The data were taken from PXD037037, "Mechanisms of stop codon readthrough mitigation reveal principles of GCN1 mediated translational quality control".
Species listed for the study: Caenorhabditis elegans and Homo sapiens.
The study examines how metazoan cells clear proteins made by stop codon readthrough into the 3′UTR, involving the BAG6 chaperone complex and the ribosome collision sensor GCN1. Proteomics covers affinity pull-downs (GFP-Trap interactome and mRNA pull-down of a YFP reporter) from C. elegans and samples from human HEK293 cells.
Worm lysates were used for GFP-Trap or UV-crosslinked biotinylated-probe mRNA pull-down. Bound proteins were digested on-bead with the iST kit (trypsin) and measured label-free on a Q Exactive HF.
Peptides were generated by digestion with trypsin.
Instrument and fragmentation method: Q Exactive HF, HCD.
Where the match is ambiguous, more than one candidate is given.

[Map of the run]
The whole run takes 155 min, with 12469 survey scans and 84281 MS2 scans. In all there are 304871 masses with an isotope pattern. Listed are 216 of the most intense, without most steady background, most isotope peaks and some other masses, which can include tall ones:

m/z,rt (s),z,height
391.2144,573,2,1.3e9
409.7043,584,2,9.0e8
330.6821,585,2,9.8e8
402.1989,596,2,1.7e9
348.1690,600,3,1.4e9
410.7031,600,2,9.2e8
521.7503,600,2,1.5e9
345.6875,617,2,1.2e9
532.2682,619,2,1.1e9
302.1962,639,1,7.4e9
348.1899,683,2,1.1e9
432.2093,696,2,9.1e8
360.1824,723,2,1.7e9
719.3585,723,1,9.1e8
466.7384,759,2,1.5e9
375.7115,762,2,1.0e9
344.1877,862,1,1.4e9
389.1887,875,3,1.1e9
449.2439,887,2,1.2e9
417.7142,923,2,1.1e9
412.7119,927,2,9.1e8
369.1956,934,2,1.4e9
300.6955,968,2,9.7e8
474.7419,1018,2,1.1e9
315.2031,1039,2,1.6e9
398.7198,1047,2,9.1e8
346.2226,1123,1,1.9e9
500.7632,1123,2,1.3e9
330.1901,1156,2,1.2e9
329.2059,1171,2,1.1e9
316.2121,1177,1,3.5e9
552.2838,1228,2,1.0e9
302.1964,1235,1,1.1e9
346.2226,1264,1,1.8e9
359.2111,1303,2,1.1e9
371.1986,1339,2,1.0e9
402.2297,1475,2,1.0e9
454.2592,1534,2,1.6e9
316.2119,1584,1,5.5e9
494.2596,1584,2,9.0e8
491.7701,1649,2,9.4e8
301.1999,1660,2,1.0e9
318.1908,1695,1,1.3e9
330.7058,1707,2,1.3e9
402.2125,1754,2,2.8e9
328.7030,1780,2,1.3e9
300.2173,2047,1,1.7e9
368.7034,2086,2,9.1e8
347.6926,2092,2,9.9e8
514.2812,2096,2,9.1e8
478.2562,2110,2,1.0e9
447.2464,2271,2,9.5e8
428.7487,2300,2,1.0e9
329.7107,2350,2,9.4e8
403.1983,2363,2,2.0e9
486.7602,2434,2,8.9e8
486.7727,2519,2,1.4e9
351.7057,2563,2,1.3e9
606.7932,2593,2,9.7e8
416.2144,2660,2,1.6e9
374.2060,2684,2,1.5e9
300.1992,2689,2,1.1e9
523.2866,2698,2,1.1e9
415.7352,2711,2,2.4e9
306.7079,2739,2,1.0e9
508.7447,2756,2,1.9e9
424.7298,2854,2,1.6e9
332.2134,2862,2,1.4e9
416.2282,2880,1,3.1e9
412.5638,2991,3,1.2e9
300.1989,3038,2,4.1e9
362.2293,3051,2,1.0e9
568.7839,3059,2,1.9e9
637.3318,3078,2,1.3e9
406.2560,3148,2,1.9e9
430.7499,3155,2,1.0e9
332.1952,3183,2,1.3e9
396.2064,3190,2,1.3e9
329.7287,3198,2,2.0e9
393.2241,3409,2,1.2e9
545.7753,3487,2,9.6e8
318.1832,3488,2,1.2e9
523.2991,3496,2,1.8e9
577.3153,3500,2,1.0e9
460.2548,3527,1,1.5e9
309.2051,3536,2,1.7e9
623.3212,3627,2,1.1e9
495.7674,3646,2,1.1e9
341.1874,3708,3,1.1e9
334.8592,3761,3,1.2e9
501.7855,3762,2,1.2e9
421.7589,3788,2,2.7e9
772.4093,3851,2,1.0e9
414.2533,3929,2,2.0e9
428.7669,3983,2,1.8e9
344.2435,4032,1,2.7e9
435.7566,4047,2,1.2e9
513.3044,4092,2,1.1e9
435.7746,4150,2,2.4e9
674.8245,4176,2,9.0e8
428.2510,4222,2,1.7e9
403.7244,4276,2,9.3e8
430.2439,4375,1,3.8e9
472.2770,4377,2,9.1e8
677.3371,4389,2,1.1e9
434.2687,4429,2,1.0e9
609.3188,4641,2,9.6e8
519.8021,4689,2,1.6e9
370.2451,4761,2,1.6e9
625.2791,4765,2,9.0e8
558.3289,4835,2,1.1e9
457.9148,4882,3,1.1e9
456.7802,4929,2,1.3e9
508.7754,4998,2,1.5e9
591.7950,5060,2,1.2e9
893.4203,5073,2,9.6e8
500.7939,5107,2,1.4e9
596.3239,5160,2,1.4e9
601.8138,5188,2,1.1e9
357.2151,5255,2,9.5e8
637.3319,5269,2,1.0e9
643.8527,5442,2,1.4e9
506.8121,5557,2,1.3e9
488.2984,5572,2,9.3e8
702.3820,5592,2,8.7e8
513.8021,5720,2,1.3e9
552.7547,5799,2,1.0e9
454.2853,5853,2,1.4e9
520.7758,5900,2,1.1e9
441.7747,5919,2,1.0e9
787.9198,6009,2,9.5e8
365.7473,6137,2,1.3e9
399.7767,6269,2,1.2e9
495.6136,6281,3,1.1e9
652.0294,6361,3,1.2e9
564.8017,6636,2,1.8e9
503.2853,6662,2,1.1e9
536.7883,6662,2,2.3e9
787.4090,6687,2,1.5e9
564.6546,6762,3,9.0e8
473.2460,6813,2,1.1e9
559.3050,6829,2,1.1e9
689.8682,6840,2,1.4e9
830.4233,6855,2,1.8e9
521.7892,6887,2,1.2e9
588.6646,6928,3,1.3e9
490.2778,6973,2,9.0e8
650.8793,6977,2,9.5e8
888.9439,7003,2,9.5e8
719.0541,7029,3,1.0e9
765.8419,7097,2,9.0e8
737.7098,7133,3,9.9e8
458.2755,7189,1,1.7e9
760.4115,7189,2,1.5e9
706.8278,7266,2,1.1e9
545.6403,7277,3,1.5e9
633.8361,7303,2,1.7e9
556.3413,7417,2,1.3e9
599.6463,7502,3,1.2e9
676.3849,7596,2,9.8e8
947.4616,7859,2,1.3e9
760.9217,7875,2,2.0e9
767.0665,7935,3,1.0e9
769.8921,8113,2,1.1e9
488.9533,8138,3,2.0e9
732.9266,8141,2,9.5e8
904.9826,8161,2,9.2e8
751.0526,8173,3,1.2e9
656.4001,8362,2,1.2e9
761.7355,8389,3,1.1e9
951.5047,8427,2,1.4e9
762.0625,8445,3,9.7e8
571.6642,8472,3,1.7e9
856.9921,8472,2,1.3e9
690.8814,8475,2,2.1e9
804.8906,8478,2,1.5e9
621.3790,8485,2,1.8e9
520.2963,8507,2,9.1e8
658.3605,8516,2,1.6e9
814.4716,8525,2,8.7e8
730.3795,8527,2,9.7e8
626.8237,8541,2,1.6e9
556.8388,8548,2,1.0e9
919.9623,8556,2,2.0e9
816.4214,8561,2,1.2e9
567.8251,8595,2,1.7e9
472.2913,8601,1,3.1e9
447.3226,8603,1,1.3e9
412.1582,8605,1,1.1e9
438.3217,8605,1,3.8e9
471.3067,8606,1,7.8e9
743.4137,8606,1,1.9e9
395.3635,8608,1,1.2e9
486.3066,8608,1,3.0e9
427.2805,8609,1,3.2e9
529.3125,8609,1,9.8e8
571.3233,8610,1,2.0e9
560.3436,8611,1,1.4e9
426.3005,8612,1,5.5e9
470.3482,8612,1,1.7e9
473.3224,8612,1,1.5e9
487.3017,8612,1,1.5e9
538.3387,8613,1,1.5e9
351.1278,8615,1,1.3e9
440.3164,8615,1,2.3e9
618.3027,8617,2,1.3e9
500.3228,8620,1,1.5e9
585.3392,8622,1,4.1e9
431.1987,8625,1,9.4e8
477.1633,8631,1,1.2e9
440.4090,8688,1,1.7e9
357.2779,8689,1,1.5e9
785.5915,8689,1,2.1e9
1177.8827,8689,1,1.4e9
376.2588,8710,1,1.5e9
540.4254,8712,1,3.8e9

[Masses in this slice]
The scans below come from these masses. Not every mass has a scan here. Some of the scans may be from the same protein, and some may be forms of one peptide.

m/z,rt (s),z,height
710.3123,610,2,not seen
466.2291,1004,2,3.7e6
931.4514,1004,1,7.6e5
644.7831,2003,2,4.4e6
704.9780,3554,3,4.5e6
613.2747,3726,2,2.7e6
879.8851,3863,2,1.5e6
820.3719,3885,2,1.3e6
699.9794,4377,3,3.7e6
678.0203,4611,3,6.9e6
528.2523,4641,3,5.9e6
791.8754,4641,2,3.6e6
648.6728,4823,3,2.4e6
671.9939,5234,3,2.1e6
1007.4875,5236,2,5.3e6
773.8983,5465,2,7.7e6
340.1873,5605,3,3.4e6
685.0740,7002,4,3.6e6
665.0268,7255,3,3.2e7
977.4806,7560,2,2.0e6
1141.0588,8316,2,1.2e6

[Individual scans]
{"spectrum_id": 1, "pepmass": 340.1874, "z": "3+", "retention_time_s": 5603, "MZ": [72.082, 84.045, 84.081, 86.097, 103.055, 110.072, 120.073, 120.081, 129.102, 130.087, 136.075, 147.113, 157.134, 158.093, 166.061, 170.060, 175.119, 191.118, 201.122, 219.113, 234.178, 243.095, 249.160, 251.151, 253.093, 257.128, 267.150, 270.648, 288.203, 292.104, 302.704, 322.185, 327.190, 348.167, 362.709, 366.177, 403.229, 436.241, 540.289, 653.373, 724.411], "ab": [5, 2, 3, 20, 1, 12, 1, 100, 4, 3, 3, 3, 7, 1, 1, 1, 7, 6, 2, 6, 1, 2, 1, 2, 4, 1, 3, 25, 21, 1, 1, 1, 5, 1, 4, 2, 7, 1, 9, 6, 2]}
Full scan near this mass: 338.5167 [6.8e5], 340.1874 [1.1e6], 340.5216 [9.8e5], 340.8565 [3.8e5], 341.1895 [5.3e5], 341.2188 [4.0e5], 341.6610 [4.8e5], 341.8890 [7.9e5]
Assigned peaks: y1 +R 175.12 | y2 +L 288.20 | y3 +D 403.23 | y4 +H 540.29 | y4^2 270.65 | y5 +L 653.37 | y5^2 327.19 | y6 +A 724.41 | y6^2 362.71 | y7^2 +F 436.24 | b3 +FFA 366.18 | y1-NH3 158.09 | b3-H2O 348.17 | a2 267.15 | FA-CO internal 191.12 | FA internal 219.11 | LH internal 251.15 | HD internal 253.09 | ALH internal 322.19 | imm. L/I 86.10 | imm. H 110.07 | imm. F 120.08
What it could be: {"FFALHDLR": "99%"}

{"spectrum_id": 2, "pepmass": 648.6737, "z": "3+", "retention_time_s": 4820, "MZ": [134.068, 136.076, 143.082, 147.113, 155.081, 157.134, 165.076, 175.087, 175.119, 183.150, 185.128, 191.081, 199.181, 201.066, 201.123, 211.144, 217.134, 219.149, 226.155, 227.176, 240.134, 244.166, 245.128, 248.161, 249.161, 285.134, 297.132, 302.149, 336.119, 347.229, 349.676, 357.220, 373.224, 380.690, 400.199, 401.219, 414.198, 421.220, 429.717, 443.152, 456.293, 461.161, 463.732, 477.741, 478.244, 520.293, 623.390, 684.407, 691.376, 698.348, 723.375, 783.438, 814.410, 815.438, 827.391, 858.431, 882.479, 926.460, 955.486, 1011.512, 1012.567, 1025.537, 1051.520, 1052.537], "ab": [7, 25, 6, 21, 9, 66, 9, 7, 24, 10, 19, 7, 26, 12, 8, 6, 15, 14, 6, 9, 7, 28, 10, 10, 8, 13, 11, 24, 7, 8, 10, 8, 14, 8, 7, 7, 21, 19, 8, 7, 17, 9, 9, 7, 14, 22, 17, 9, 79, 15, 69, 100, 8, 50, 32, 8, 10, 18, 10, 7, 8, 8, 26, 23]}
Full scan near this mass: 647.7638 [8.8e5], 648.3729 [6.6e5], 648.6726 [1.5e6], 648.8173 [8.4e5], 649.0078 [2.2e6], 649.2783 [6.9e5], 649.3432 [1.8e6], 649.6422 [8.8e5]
Assigned peaks: none made
What it could be: no peptide assigned

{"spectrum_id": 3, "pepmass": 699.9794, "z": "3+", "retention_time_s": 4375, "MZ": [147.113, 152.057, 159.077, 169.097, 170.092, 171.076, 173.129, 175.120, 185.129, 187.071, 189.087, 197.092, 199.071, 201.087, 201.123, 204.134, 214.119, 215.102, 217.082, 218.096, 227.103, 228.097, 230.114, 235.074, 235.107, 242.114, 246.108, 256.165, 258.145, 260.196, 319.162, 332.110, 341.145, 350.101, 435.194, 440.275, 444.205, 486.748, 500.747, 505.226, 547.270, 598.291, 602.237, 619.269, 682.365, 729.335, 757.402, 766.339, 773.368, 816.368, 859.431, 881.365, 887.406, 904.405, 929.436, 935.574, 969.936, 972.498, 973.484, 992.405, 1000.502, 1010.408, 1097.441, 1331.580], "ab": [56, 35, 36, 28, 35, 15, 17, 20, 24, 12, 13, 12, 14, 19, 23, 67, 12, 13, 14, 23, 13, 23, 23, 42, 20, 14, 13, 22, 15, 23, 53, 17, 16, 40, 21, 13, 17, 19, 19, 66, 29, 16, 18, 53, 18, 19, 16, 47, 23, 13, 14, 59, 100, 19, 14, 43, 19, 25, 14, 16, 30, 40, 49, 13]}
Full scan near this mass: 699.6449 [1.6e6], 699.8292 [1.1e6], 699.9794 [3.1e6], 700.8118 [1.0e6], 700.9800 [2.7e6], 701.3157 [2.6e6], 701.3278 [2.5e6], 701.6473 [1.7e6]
Assigned peaks: y1 +K 147.11 | y2 +G 204.13 | y3 +D 319.16 | y5 +GE 505.23 | y6 +N 619.27 | y7 +F 766.34 | y8 +D 881.37 | y9 +E 1010.41 | y10 +S 1097.44 | y16^2 904.41 | y17^2 +M 969.94 | b2 +AS 159.08 | b5 +MTR 547.27 | b7 +PE 773.37 | b8 +N 887.41 | b8^2 444.21 | b9^2 +L 500.75 | b12 +SED 1331.58 | y6-NH3 602.24 | y9-H2O 992.41 | b15-H2O^2 816.37 | LS-CO internal 173.13 | GE internal 187.07 | SE-CO internal 189.09 | SE-H2O internal 199.07 | LS internal 201.12 | SE internal 217.08 | PE internal 227.10 | SED internal 332.11 | PEN internal 341.15
What it could be: {"ASMTRPENLSEDFNGEDGK with an M+1 precursor": "99%"}

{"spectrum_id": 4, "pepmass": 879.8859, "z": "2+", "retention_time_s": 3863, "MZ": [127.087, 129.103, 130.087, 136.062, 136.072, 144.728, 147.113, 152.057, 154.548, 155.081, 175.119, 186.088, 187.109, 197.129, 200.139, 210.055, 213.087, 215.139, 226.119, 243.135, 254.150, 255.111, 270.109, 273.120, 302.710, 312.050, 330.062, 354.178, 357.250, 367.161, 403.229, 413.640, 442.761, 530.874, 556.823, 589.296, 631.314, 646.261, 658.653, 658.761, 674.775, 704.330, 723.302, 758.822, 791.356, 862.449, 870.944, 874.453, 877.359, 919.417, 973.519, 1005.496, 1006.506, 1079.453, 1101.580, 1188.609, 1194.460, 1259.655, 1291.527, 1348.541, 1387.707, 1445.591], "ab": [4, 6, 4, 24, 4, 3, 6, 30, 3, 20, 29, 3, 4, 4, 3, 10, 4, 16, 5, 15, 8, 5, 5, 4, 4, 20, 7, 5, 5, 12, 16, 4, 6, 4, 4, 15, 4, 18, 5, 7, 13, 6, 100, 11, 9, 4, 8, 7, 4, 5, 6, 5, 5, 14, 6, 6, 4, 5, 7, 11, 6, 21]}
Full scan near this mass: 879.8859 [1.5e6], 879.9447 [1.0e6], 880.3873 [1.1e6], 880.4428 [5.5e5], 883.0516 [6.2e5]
Assigned peaks: y1 +R 175.12 | y3 +ID 403.23 | y5 +AD 589.30 | y6 +D 704.33 | y7 +S 791.36 | y8 +Q 919.42 | y9 +C(cam) 1079.45 | y10 +D 1194.46 | y11 +P 1291.53 | y11^2 646.26 | y12 +G 1348.54 | y12^2 674.78 | y13 +P 1445.59 | y13^2 723.30 | y14^2 +A 758.82 | b2 +EL 243.14 | y2-NH3 273.12 | a2 215.14 | PG-CO internal 127.09 | PG internal 155.08 | PD internal 213.09 | APG internal 226.12 | GPD internal 270.11 | PGPD internal 367.16
What it could be: {"ELAPGPDC(cam)QSDADIDR": "99%"}

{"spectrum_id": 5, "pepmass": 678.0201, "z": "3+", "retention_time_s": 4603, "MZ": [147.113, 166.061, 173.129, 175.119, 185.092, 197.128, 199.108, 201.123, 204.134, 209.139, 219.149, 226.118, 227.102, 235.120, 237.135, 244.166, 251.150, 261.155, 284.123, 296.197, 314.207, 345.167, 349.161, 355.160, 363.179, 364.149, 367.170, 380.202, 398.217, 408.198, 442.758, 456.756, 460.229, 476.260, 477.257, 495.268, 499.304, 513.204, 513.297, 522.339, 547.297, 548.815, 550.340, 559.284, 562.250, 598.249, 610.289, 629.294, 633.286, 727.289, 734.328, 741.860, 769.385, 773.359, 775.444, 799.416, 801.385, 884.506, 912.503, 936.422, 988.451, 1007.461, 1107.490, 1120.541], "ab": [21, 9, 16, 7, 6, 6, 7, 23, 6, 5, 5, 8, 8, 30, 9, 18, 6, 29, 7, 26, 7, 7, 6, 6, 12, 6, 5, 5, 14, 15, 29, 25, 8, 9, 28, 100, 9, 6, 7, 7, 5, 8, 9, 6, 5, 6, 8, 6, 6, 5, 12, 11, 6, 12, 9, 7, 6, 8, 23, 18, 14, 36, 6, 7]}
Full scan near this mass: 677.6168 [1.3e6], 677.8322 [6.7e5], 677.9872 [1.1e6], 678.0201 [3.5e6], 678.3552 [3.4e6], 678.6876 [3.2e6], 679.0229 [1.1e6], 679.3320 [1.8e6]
Assigned peaks: y1 +K 147.11 | y2 +G 204.13 | y3 +G 261.16 | y4 +H 398.22 | y5 +P 495.27 | y6 +D 610.29 | y7 +Y 773.36 | y8 +Y 936.42 | y9 +A 1007.46 | y10 +I 1120.54 | y13^2 +PQH 741.86 | b2 +LS 201.12 | b3 +L 314.21 | b5 +VH 550.34 | b7 +PQ 775.44 | b8 +H 912.50 | b8^2 456.76 | b9^2 +I 513.30 | b10^2 +A 548.82 | b13^2 +YYD 769.39 | y4-H2O 380.20 | y14-H2O^2 801.39 | b3-H2O 296.20 | a2 173.13 | a5 522.34 | a8 884.51 | VH-CO internal 209.14 | PQ internal 226.12 | HP internal 235.12 | VH internal 237.14 | HI internal 251.15 | PHGG internal 349.16 | HPQ internal 363.18 | PQHI internal 476.26 | PQHIA internal 547.30
What it could be: {"LSLVHPQHIAYYDPHGGK": "99%"}

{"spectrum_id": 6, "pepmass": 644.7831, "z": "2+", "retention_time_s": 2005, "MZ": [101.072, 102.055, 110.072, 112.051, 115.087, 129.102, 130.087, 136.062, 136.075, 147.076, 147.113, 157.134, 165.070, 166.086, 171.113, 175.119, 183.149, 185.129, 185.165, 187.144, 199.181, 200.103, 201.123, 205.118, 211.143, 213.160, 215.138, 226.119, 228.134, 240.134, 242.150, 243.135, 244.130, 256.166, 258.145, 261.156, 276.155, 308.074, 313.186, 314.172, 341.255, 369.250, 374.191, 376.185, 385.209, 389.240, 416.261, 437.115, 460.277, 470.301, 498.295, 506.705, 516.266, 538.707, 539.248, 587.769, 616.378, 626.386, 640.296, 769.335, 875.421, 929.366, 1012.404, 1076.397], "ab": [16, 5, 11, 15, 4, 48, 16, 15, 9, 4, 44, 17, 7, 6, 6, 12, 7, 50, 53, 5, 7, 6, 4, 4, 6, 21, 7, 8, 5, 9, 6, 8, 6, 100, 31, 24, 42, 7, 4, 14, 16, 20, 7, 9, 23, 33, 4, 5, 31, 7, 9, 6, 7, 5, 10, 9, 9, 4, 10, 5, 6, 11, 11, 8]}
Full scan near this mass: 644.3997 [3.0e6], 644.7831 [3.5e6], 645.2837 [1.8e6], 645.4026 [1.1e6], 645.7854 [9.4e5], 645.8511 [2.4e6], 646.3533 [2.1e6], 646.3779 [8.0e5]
Assigned peaks: y1 +K 147.11 | y2 +N 261.16 | y3 +D 376.19 | y4 +Y 539.25 | y5 +T 640.30 | y6 +E 769.34 | y7 +C(cam) 929.37 | y8 +M(ox) 1076.40 | y8^2 538.71 | b2 +LV 213.16 | y1-H2O 129.10 | y1-NH3 130.09 | y2-NH3 244.13 | y8-CH4SO 1012.40 | y8-CH4SO^2 506.71 | a2 185.17 | M(ox)C(cam)E internal 437.12 | imm. E 102.06 | imm. Y 136.08
What it could be: {"LVM(ox)C(cam)ETYDNK": "99%"}

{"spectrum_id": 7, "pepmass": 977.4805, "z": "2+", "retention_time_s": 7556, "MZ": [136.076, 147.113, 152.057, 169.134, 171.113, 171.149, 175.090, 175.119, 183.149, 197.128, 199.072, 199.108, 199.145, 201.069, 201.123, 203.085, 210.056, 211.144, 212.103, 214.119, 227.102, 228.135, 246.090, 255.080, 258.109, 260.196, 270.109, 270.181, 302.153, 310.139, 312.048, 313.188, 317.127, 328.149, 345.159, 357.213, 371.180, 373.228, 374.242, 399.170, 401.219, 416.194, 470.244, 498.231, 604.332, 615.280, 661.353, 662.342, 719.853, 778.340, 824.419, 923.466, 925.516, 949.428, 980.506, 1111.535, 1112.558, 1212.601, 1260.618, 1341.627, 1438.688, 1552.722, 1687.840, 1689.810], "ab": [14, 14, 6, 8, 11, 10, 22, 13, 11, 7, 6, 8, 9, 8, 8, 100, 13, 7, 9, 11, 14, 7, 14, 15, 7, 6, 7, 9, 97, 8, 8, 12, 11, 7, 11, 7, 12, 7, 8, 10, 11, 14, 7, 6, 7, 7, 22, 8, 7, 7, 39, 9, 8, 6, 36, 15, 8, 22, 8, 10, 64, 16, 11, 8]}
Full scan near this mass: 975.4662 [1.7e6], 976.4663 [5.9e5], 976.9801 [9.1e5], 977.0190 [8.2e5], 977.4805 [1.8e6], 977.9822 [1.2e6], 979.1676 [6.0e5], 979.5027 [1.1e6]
Assigned peaks: y1 +K 147.11 | y2 +L 260.20 | y3 +N 374.24 | y5 +TE 604.33 | y6 +G 661.35 | y7 +Y 824.42 | y8 +V 923.47 | y9 +G 980.51 | y10 +M 1111.54 | y11 +T 1212.60 | y12 +E 1341.63 | y13 +P 1438.69 | y13^2 719.85 | y14 +N 1552.72 | b2 +MA 203.09 | b3 +V 302.15 | b4 +V 401.22 | y3-NH3 357.21 | b5-NH3 498.23 | a2 175.09 | a4 373.23 | AV internal 171.11 | VV-CO internal 171.15 | PE-CO internal 199.11 | VV internal 199.15 | NP internal 212.10 | VN internal 214.12 | PE internal 227.10 | NL internal 228.14 | AVV internal 270.18 | PET-H2O internal 310.14 | VVN internal 313.19 | PET internal 328.15 | PETMGV internal 615.28 | imm. Y 136.08
What it could be: {"MAVVNPETMGVYGTENLK with an M+1 precursor": "99%"}

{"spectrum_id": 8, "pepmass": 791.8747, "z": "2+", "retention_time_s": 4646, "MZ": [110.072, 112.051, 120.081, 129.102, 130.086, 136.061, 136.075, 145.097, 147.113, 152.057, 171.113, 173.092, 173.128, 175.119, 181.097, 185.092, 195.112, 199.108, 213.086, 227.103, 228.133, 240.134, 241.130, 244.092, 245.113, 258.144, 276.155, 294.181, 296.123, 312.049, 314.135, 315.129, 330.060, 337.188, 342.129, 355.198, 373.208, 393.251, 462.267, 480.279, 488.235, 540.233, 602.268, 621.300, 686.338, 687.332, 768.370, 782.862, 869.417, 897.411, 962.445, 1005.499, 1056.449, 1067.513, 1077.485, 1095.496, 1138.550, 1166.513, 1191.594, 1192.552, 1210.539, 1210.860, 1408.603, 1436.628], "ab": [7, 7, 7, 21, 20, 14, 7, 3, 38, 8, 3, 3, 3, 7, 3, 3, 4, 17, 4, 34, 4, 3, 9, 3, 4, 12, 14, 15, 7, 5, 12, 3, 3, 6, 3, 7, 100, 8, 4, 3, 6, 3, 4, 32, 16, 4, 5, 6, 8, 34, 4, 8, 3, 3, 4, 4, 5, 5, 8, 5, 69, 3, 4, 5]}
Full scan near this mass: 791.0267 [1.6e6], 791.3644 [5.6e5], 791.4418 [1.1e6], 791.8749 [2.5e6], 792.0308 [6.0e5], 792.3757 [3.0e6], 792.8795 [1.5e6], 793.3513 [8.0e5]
Assigned peaks: y1 +K 147.11 | y2 +E 276.16 | y3 +P 373.21 | y4 +D 488.24 | y6 +PT 686.34 | y8 +FE 962.45 | b5 621.30 | b6 +F 768.37 | b7 +E 897.41 | b10 +PTD 1210.54 | b12 +PE 1436.63 | y1-H2O 129.10 | y1-NH3 130.09 | y2-H2O 258.14 | y3-H2O 355.20 | b2-NH3 241.13 | a7 869.42 | precursor-H2O^2 782.86 | PT-CO internal 171.11 | PT-H2O internal 181.10 | DP-CO internal 185.09 | PT internal 199.11 | DP internal 213.09 | EP internal 227.10 | PTD-H2O internal 296.12 | PTD internal 314.14 | DPE internal 342.13 | PTDPE internal 540.23 | imm. F 120.08
What it could be: {"TRTFDFEPTDPEK": "99%"}

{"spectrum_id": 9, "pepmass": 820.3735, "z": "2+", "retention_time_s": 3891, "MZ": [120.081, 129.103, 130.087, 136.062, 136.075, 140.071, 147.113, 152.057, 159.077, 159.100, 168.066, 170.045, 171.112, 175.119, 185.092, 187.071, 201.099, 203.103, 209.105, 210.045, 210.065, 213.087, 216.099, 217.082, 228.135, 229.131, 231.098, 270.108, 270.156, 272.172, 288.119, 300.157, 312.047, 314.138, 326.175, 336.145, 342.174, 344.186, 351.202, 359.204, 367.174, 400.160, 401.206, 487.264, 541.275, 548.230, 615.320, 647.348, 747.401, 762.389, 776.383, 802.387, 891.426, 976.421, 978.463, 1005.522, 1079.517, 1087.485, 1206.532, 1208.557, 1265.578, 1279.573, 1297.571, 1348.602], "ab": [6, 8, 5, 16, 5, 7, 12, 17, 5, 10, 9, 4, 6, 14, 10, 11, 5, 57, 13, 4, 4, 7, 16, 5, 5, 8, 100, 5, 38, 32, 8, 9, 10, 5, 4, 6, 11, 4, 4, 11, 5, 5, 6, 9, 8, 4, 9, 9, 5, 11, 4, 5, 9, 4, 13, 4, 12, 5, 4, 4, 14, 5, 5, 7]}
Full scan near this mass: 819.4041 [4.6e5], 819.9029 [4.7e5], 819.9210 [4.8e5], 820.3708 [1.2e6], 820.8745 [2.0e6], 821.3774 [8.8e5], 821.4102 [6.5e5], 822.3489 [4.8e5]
Assigned peaks: none made
What it could be: unidentified

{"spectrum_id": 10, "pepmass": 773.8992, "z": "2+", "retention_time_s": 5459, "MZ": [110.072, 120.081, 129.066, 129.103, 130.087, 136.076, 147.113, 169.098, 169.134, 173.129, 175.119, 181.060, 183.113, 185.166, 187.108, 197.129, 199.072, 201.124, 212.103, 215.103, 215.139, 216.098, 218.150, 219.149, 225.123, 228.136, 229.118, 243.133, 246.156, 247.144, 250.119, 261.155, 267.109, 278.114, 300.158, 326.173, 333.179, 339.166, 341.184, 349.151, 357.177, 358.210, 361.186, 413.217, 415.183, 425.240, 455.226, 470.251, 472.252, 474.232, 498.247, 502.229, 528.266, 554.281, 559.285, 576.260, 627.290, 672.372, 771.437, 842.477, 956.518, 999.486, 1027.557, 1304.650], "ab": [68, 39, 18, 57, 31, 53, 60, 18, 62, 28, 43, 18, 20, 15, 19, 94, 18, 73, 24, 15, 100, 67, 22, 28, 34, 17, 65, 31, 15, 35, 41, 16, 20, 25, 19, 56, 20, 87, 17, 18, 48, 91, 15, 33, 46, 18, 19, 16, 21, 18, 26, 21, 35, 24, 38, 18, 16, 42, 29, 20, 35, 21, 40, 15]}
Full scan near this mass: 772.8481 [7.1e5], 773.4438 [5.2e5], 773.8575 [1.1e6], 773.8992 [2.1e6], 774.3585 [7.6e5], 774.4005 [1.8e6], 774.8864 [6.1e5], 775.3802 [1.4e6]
Assigned peaks: y1 +K 147.11 | y2 +N 261.16 | y3 +P 358.21 | y4 +N 472.25 | y5 +S 559.29 | y6 +L 672.37 | y7 +V 771.44 | y8 +A 842.48 | y9 +N 956.52 | y10 +A 1027.56 | y12 +NY 1304.65 | b2 +EI 243.13 | b3 +N 357.18 | y1-H2O 129.10 | y1-NH3 130.09 | y3-NH3 341.18 | y4-NH3 455.23 | y9-NH3^2 470.25 | b2-H2O 225.12 | b3-H2O 339.17 | b4-H2O 502.23 | a2 215.14 | NYA internal 349.15 | imm. Y 136.08
What it could be: {"EINYANAVLSNPNK": "99%"}

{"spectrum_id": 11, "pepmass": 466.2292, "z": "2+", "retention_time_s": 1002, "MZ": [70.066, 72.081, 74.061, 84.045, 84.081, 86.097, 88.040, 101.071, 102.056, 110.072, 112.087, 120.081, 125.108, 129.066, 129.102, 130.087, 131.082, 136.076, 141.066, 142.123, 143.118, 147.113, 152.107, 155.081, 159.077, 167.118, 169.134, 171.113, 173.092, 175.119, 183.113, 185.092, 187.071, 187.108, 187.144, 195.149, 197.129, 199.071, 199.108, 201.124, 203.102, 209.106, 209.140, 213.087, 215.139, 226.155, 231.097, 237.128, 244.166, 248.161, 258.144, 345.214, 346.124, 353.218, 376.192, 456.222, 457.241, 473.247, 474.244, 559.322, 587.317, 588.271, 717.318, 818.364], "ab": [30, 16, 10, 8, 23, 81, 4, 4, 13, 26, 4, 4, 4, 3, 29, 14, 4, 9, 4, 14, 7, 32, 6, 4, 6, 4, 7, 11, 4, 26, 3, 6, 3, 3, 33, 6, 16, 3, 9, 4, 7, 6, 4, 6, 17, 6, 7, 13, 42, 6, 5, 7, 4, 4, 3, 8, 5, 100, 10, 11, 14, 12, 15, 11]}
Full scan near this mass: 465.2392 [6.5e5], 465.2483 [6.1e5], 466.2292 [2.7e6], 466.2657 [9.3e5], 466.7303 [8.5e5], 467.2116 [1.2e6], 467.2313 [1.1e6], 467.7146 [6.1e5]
Assigned peaks: y1 +R 175.12 | y3 +SN 376.19 | y4 +P 473.25 | y4^2 237.13 | y5 +D 588.27 | y6 +E 717.32 | y7 +T 818.36 | b2 +LT 215.14 | y4-NH3 456.22 | b2-H2O 197.13 | a2 187.14 | PS internal 185.09 | TE-CO internal 203.10 | DP internal 213.09 | TE internal 231.10 | TED internal 346.12 | imm. P 70.07 | imm. T 74.06 | imm. E-H2O 84.05 | imm. L/I 86.10 | imm. D 88.04 | imm. E 102.06 | imm. R-NH3 112.09
What it could be: {"LTEDPSNR": "99%"}

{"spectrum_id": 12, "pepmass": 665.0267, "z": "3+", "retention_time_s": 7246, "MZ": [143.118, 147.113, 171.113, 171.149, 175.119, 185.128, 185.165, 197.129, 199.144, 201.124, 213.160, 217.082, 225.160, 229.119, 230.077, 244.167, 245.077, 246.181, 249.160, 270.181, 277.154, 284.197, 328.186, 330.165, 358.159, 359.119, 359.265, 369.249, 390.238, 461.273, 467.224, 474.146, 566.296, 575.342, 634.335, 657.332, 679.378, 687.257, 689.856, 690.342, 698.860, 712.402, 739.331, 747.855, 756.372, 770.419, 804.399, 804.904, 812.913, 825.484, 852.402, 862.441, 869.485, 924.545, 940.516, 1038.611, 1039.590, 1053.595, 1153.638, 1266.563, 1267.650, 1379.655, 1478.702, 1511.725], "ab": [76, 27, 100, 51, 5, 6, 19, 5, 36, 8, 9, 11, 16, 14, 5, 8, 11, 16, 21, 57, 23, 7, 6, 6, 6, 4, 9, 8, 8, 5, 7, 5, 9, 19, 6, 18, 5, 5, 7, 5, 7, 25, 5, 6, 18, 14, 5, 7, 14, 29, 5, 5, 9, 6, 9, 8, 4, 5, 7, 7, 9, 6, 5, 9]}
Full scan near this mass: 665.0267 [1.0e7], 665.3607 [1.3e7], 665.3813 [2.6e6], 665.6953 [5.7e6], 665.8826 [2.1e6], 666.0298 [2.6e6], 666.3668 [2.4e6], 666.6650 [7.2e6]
Assigned peaks: y1 +K 147.11 | y12^2 698.86 | y13 +D 1511.73 | y13^2 756.37 | y14^2 +I 812.91 | b4 369.25 | y12-H2O^2 689.86 | y12-NH3^2 690.34 | y13-NH3^2 747.86 | y14-NH3^2 804.40 | y14-NH3^2+i 804.90
What it could be: {"LIAAIDTYERAK(cm)ASVADK": "35%"}

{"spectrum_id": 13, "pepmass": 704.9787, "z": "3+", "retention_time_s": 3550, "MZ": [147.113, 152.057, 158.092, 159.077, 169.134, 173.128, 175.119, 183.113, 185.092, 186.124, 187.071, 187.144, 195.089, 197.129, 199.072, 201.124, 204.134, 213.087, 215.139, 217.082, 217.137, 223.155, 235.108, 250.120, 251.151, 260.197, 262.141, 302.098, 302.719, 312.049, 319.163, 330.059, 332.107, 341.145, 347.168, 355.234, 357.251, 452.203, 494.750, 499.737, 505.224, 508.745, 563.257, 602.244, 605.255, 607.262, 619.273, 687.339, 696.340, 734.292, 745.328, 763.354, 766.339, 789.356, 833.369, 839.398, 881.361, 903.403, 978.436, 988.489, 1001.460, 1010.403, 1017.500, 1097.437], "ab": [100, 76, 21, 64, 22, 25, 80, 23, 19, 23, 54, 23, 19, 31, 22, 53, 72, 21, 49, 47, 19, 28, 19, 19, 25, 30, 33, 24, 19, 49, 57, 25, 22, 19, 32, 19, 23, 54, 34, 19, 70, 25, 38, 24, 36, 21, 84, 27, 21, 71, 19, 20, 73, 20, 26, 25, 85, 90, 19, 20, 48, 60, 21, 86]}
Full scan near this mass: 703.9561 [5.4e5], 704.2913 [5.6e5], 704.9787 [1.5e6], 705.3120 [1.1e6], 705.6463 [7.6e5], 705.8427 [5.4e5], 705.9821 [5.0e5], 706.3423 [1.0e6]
Assigned peaks: y1 +K 147.11 | y2 +G 204.13 | y3 +D 319.16 | y5 +GE 505.22 | y6 +N 619.27 | y7 +F 766.34 | y8 +D 881.36 | y9 +E 1010.40 | y10 +S 1097.44 | b2 +AS 159.08 | b5 +M(ox)TR 563.26 | b7 +PE 789.36 | b8 +N 903.40 | b8^2 452.20 | b9^2 +L 508.75 | b15^2 833.37 | y2-H2O 186.12 | y6-NH3 602.24 | b8-CH4SO 839.40 | b9-H2O^2 499.74 | LS-CO internal 173.13 | LS-H2O internal 183.11 | GE internal 187.07 | SE-H2O internal 199.07 | LS internal 201.12 | SE internal 217.08 | GED internal 302.10 | SED internal 332.11 | PEN internal 341.15
What it could be: {"ASM(ox)TRPENLSEDFNGEDGK": "99%"}

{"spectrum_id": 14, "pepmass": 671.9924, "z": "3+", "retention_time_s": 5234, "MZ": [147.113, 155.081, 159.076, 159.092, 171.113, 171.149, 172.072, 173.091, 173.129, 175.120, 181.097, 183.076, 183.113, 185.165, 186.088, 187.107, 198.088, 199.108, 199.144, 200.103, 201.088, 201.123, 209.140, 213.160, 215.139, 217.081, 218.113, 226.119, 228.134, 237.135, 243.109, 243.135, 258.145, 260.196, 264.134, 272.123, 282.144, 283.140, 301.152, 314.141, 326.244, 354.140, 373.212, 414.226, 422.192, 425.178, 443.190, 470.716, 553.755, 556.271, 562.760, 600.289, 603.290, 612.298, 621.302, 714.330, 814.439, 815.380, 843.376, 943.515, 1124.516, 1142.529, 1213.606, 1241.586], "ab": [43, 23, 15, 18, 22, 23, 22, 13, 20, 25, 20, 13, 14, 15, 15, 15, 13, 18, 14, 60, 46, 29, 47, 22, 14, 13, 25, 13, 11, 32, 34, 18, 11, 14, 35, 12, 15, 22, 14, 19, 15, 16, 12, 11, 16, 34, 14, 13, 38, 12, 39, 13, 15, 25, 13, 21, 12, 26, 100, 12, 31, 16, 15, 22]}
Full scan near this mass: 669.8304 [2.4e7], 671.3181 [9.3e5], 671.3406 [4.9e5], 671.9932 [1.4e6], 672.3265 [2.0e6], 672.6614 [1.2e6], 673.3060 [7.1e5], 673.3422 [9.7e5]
Assigned peaks: y2 +QA 218.11 | b3 +AWR 414.23 | b5 +GE 600.29 | b6 +N 714.33 | b7 +E 843.38 | b7^2 422.19 | b8^2 +P 470.72 | b10 +TT 1142.53 | b11 +V 1241.59 | b11^2 621.30 | y2-H2O 200.10 | y2-NH3 201.09 | y3-NH3 272.12 | y5-NH3 443.19 | b10-H2O 1124.52 | b10-H2O^2 562.76 | b11-H2O^2 612.30 | a7 815.38 | AGN internal 243.11 | imm. W 159.09
What it could be: {"AWRGENEPTTVIEAGNAQA": "90%"}

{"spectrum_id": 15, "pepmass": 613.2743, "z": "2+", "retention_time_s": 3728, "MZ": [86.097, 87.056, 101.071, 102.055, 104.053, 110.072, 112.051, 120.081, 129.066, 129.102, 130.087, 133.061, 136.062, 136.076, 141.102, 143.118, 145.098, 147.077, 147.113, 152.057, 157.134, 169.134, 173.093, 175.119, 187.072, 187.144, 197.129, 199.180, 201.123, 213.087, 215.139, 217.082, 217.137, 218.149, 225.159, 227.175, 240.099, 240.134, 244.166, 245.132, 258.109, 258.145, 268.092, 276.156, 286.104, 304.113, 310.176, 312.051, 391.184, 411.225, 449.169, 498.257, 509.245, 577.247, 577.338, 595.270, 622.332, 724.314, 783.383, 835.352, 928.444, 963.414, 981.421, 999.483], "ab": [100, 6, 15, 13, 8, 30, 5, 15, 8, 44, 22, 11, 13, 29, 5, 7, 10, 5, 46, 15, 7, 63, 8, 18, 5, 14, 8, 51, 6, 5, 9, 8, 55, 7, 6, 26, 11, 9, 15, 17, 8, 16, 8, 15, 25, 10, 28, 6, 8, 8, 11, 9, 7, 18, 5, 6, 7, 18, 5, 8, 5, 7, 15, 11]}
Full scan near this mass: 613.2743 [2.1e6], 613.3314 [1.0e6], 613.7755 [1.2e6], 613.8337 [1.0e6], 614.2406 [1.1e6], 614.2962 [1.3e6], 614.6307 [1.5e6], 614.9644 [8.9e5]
Assigned peaks: y1 +K 147.11 | y2 +E 276.16 | y3 +D 391.18 | y5 +GE 577.25 | y6 +F 724.31 | y8 +EQ 981.42 | b2 +LM 245.13 | y1-H2O 129.10 | y1-NH3 130.09 | y2-H2O 258.15 | y8-H2O 963.41 | a2 217.14 | FGED internal 449.17 | imm. L/I 86.10 | imm. Q 101.07 | imm. E 102.06 | imm. M 104.05 | imm. F 120.08
What it could be: {"LMEQFGEDEK": "99%"}

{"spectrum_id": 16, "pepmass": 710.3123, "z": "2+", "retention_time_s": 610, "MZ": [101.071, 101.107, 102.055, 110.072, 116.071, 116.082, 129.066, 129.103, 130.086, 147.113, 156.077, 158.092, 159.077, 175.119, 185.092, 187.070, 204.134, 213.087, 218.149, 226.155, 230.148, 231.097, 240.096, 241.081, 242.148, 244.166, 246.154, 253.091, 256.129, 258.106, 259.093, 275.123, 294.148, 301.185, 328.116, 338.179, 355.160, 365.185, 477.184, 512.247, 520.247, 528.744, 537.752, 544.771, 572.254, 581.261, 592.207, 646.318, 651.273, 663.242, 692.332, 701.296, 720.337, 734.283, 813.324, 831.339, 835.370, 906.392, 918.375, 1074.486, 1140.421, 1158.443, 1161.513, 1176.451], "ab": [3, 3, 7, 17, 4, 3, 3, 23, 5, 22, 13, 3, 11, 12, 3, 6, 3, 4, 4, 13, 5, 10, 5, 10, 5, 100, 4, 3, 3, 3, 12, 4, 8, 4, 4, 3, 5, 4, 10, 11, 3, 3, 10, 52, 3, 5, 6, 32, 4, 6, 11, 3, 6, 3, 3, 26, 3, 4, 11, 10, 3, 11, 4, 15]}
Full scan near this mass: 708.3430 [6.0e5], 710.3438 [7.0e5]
Assigned peaks: y1 +K 147.11 | y2 +P 244.17 | y6 720.34 | y7 +D 835.37 | y8 +A 906.39 | y10 +PA 1074.49 | y10^2 537.75 | y11 +S 1161.51 | y11^2 581.26 | b2 +EE 259.09 | b11 1176.45 | y1-H2O 129.10 | y1-NH3 130.09 | y2-H2O 226.16 | y10-H2O^2 528.74 | y11-H2O^2 572.25 | b2-H2O 241.08 | b3-H2O 328.12 | b11-H2O 1158.44 | a1 102.06 | a2 231.10 | precursor-H2O^2 701.30 | AD-CO internal 159.08 | SP internal 185.09 | AD internal 187.07 | DP internal 213.09 | DH internal 253.09 | SPA internal 256.13 | AAD internal 258.11 | PAAD internal 355.16 | DHSH internal 477.18 | imm. K 101.11 | imm. H 110.07
What it could be: {"EESPAADHSHDPK": "99%"}

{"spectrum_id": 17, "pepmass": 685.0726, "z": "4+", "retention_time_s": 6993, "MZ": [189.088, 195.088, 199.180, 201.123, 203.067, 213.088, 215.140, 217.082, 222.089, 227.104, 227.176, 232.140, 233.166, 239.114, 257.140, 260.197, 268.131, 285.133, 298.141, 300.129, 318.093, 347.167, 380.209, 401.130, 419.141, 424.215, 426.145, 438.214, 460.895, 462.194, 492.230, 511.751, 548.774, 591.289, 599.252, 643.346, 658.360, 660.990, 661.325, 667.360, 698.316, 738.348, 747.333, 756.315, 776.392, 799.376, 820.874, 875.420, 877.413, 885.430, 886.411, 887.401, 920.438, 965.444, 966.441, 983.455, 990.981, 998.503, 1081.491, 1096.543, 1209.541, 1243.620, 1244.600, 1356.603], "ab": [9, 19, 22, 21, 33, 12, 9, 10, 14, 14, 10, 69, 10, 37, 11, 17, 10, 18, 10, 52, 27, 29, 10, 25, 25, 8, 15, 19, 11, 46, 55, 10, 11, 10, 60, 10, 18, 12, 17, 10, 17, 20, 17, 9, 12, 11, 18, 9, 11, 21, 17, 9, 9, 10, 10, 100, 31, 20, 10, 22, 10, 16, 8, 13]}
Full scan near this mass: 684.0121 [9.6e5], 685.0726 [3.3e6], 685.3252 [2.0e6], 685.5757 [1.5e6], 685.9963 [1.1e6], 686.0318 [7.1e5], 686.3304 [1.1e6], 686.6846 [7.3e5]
Assigned peaks: y2 +GR 232.14 | y3 +D 347.17 | y4 +D 462.19 | y5 +H 599.25 | y5^2 300.13 | y6 +V 698.32 | y7 +T 799.38 | y8 +S 886.41 | y9 +P 983.46 | y9^2 492.23 | y10 +L 1096.54 | y10^2 548.77 | y11 +F 1243.62 | y12^3 +H 460.90 | y17^2 990.98 | y17^3 660.99 | b2 +SD 203.07 | b3 +D 318.09 | b4 +T 419.14 | b7 +VTH 756.32 | b10 +PDI 1081.49 | b11 +Q 1209.54 | b12 +F 1356.60 | b13^2 +H 747.33 | b14^2 +F 820.87 | b15^2 +L 877.41 | y9-H2O 965.44 | b4-H2O 401.13 | ST internal 189.09 | TV internal 201.12 | PD internal 213.09 | DT internal 217.08 | TH internal 239.11 | FH-CO internal 257.14 | FH internal 285.13 | y17^3+i 661.33 | y9-H2O+i 966.44
What it could be: {"SDDTVTHPDIQFHFLPSTVHDDGR with an M+1 precursor": "99%"}

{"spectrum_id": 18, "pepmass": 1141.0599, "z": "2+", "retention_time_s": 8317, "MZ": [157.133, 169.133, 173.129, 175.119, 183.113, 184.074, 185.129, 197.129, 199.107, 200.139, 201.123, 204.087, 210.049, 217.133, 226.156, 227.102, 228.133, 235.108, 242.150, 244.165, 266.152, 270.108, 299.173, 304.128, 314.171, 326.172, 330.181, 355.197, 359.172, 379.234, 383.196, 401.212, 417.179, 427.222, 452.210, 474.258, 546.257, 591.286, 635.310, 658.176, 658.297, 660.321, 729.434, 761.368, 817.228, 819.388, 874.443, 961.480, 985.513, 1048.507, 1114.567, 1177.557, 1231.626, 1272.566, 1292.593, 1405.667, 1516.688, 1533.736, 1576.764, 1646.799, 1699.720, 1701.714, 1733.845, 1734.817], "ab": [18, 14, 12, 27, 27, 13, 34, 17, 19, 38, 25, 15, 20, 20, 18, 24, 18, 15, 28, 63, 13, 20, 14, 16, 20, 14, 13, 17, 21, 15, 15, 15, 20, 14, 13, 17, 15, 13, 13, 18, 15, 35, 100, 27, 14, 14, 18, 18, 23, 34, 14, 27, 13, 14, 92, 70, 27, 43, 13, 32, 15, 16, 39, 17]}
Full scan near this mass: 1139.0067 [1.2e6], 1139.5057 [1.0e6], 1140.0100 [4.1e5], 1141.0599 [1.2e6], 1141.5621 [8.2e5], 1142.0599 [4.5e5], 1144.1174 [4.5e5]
Assigned peaks: y2 +PK 244.17 | y4 +TE 474.26 | y6 +GE 660.32 | y7 +T 761.37 | y8 +L 874.44 | y9 +S 961.48 | y10 +S 1048.51 | y11 +E 1177.56 | y12 +D 1292.59 | y13 +I 1405.67 | y14 +Q 1533.74 | y15 +L 1646.80 | y16 +S 1733.85 | b2 +IA 185.13 | b3 +E 314.17 | b6 +SFS 635.31 | y2-H2O 226.16 | y3-H2O 355.20 | y14-NH3 1516.69 | b4-H2O 383.20 | a2 157.13 | SL-CO internal 173.13 | SL-H2O internal 183.11 | EP-CO internal 199.11 | SL internal 201.12 | EP internal 227.10 | SF internal 235.11 | LQ internal 242.15
What it could be: {"IAESFSLQIDESSLTGETEPK": "99%"}

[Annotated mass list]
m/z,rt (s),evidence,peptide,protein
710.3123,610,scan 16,EESPAADHSHDPK,dnj-14
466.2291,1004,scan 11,LTEDPSNR,chdh-1
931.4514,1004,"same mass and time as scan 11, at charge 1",LTEDPSNR,chdh-1
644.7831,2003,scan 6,LVM(ox)C(cam)ETYDNK,gln-3
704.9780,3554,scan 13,ASM(ox)TRPENLSEDFNGEDGK,ifet-1
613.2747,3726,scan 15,LMEQFGEDEK,dnj-14
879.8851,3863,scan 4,ELAPGPDC(cam)QSDADIDR,chdh-1
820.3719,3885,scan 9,unknown,-
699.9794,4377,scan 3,ASMTRPENLSEDFNGEDGK with an M+1 precursor,ifet-1
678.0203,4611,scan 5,LSLVHPQHIAYYDPHGGK,gln-3
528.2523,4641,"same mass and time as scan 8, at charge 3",TRTFDFEPTDPEK,gln-3
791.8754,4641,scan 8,TRTFDFEPTDPEK,gln-3
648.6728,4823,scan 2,unknown,-
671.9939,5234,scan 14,AWRGENEPTTVIEAGNAQA,MARVEL domain-containing protein (Q9XVL1)
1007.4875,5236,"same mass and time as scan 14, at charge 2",AWRGENEPTTVIEAGNAQA,MARVEL domain-containing protein (Q9XVL1)
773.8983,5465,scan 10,EINYANAVLSNPNK,dnj-14
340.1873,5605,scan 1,FFALHDLR,npp-22
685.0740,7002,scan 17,SDDTVTHPDIQFHFLPSTVHDDGR with an M+1 precursor,chdh-1
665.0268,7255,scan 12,LIAAIDTYERAK(cm)ASVADK (only a guess),"npp-22, if the peptide is right"
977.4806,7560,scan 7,MAVVNPETMGVYGTENLK with an M+1 precursor,chdh-1
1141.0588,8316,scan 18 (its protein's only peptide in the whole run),IAESFSLQIDESSLTGETEPK,pmr-1 (rests on one peptide)

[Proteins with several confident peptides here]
- Scans 4, 7, 11 and 17: 4 peptides of Glucose-methanol-choline oxidoreductase N-terminal domain-containing protein (chdh-1, Q18429). These scans cover residues 56-63, 398-421, 494-509 and 534-551 of its 599 residues.
- Scans 5, 6 and 8: 3 peptides of Glutamine synthetase (gln-3, Q9U307). These scans cover residues 49-61, 101-110 and 282-299 of its 388 residues.
- Scans 10, 15 and 16: 3 peptides of J domain-containing protein (dnj-14, E5QCE7). These scans cover residues 22-34, 83-96 and 110-119 of its 217 residues.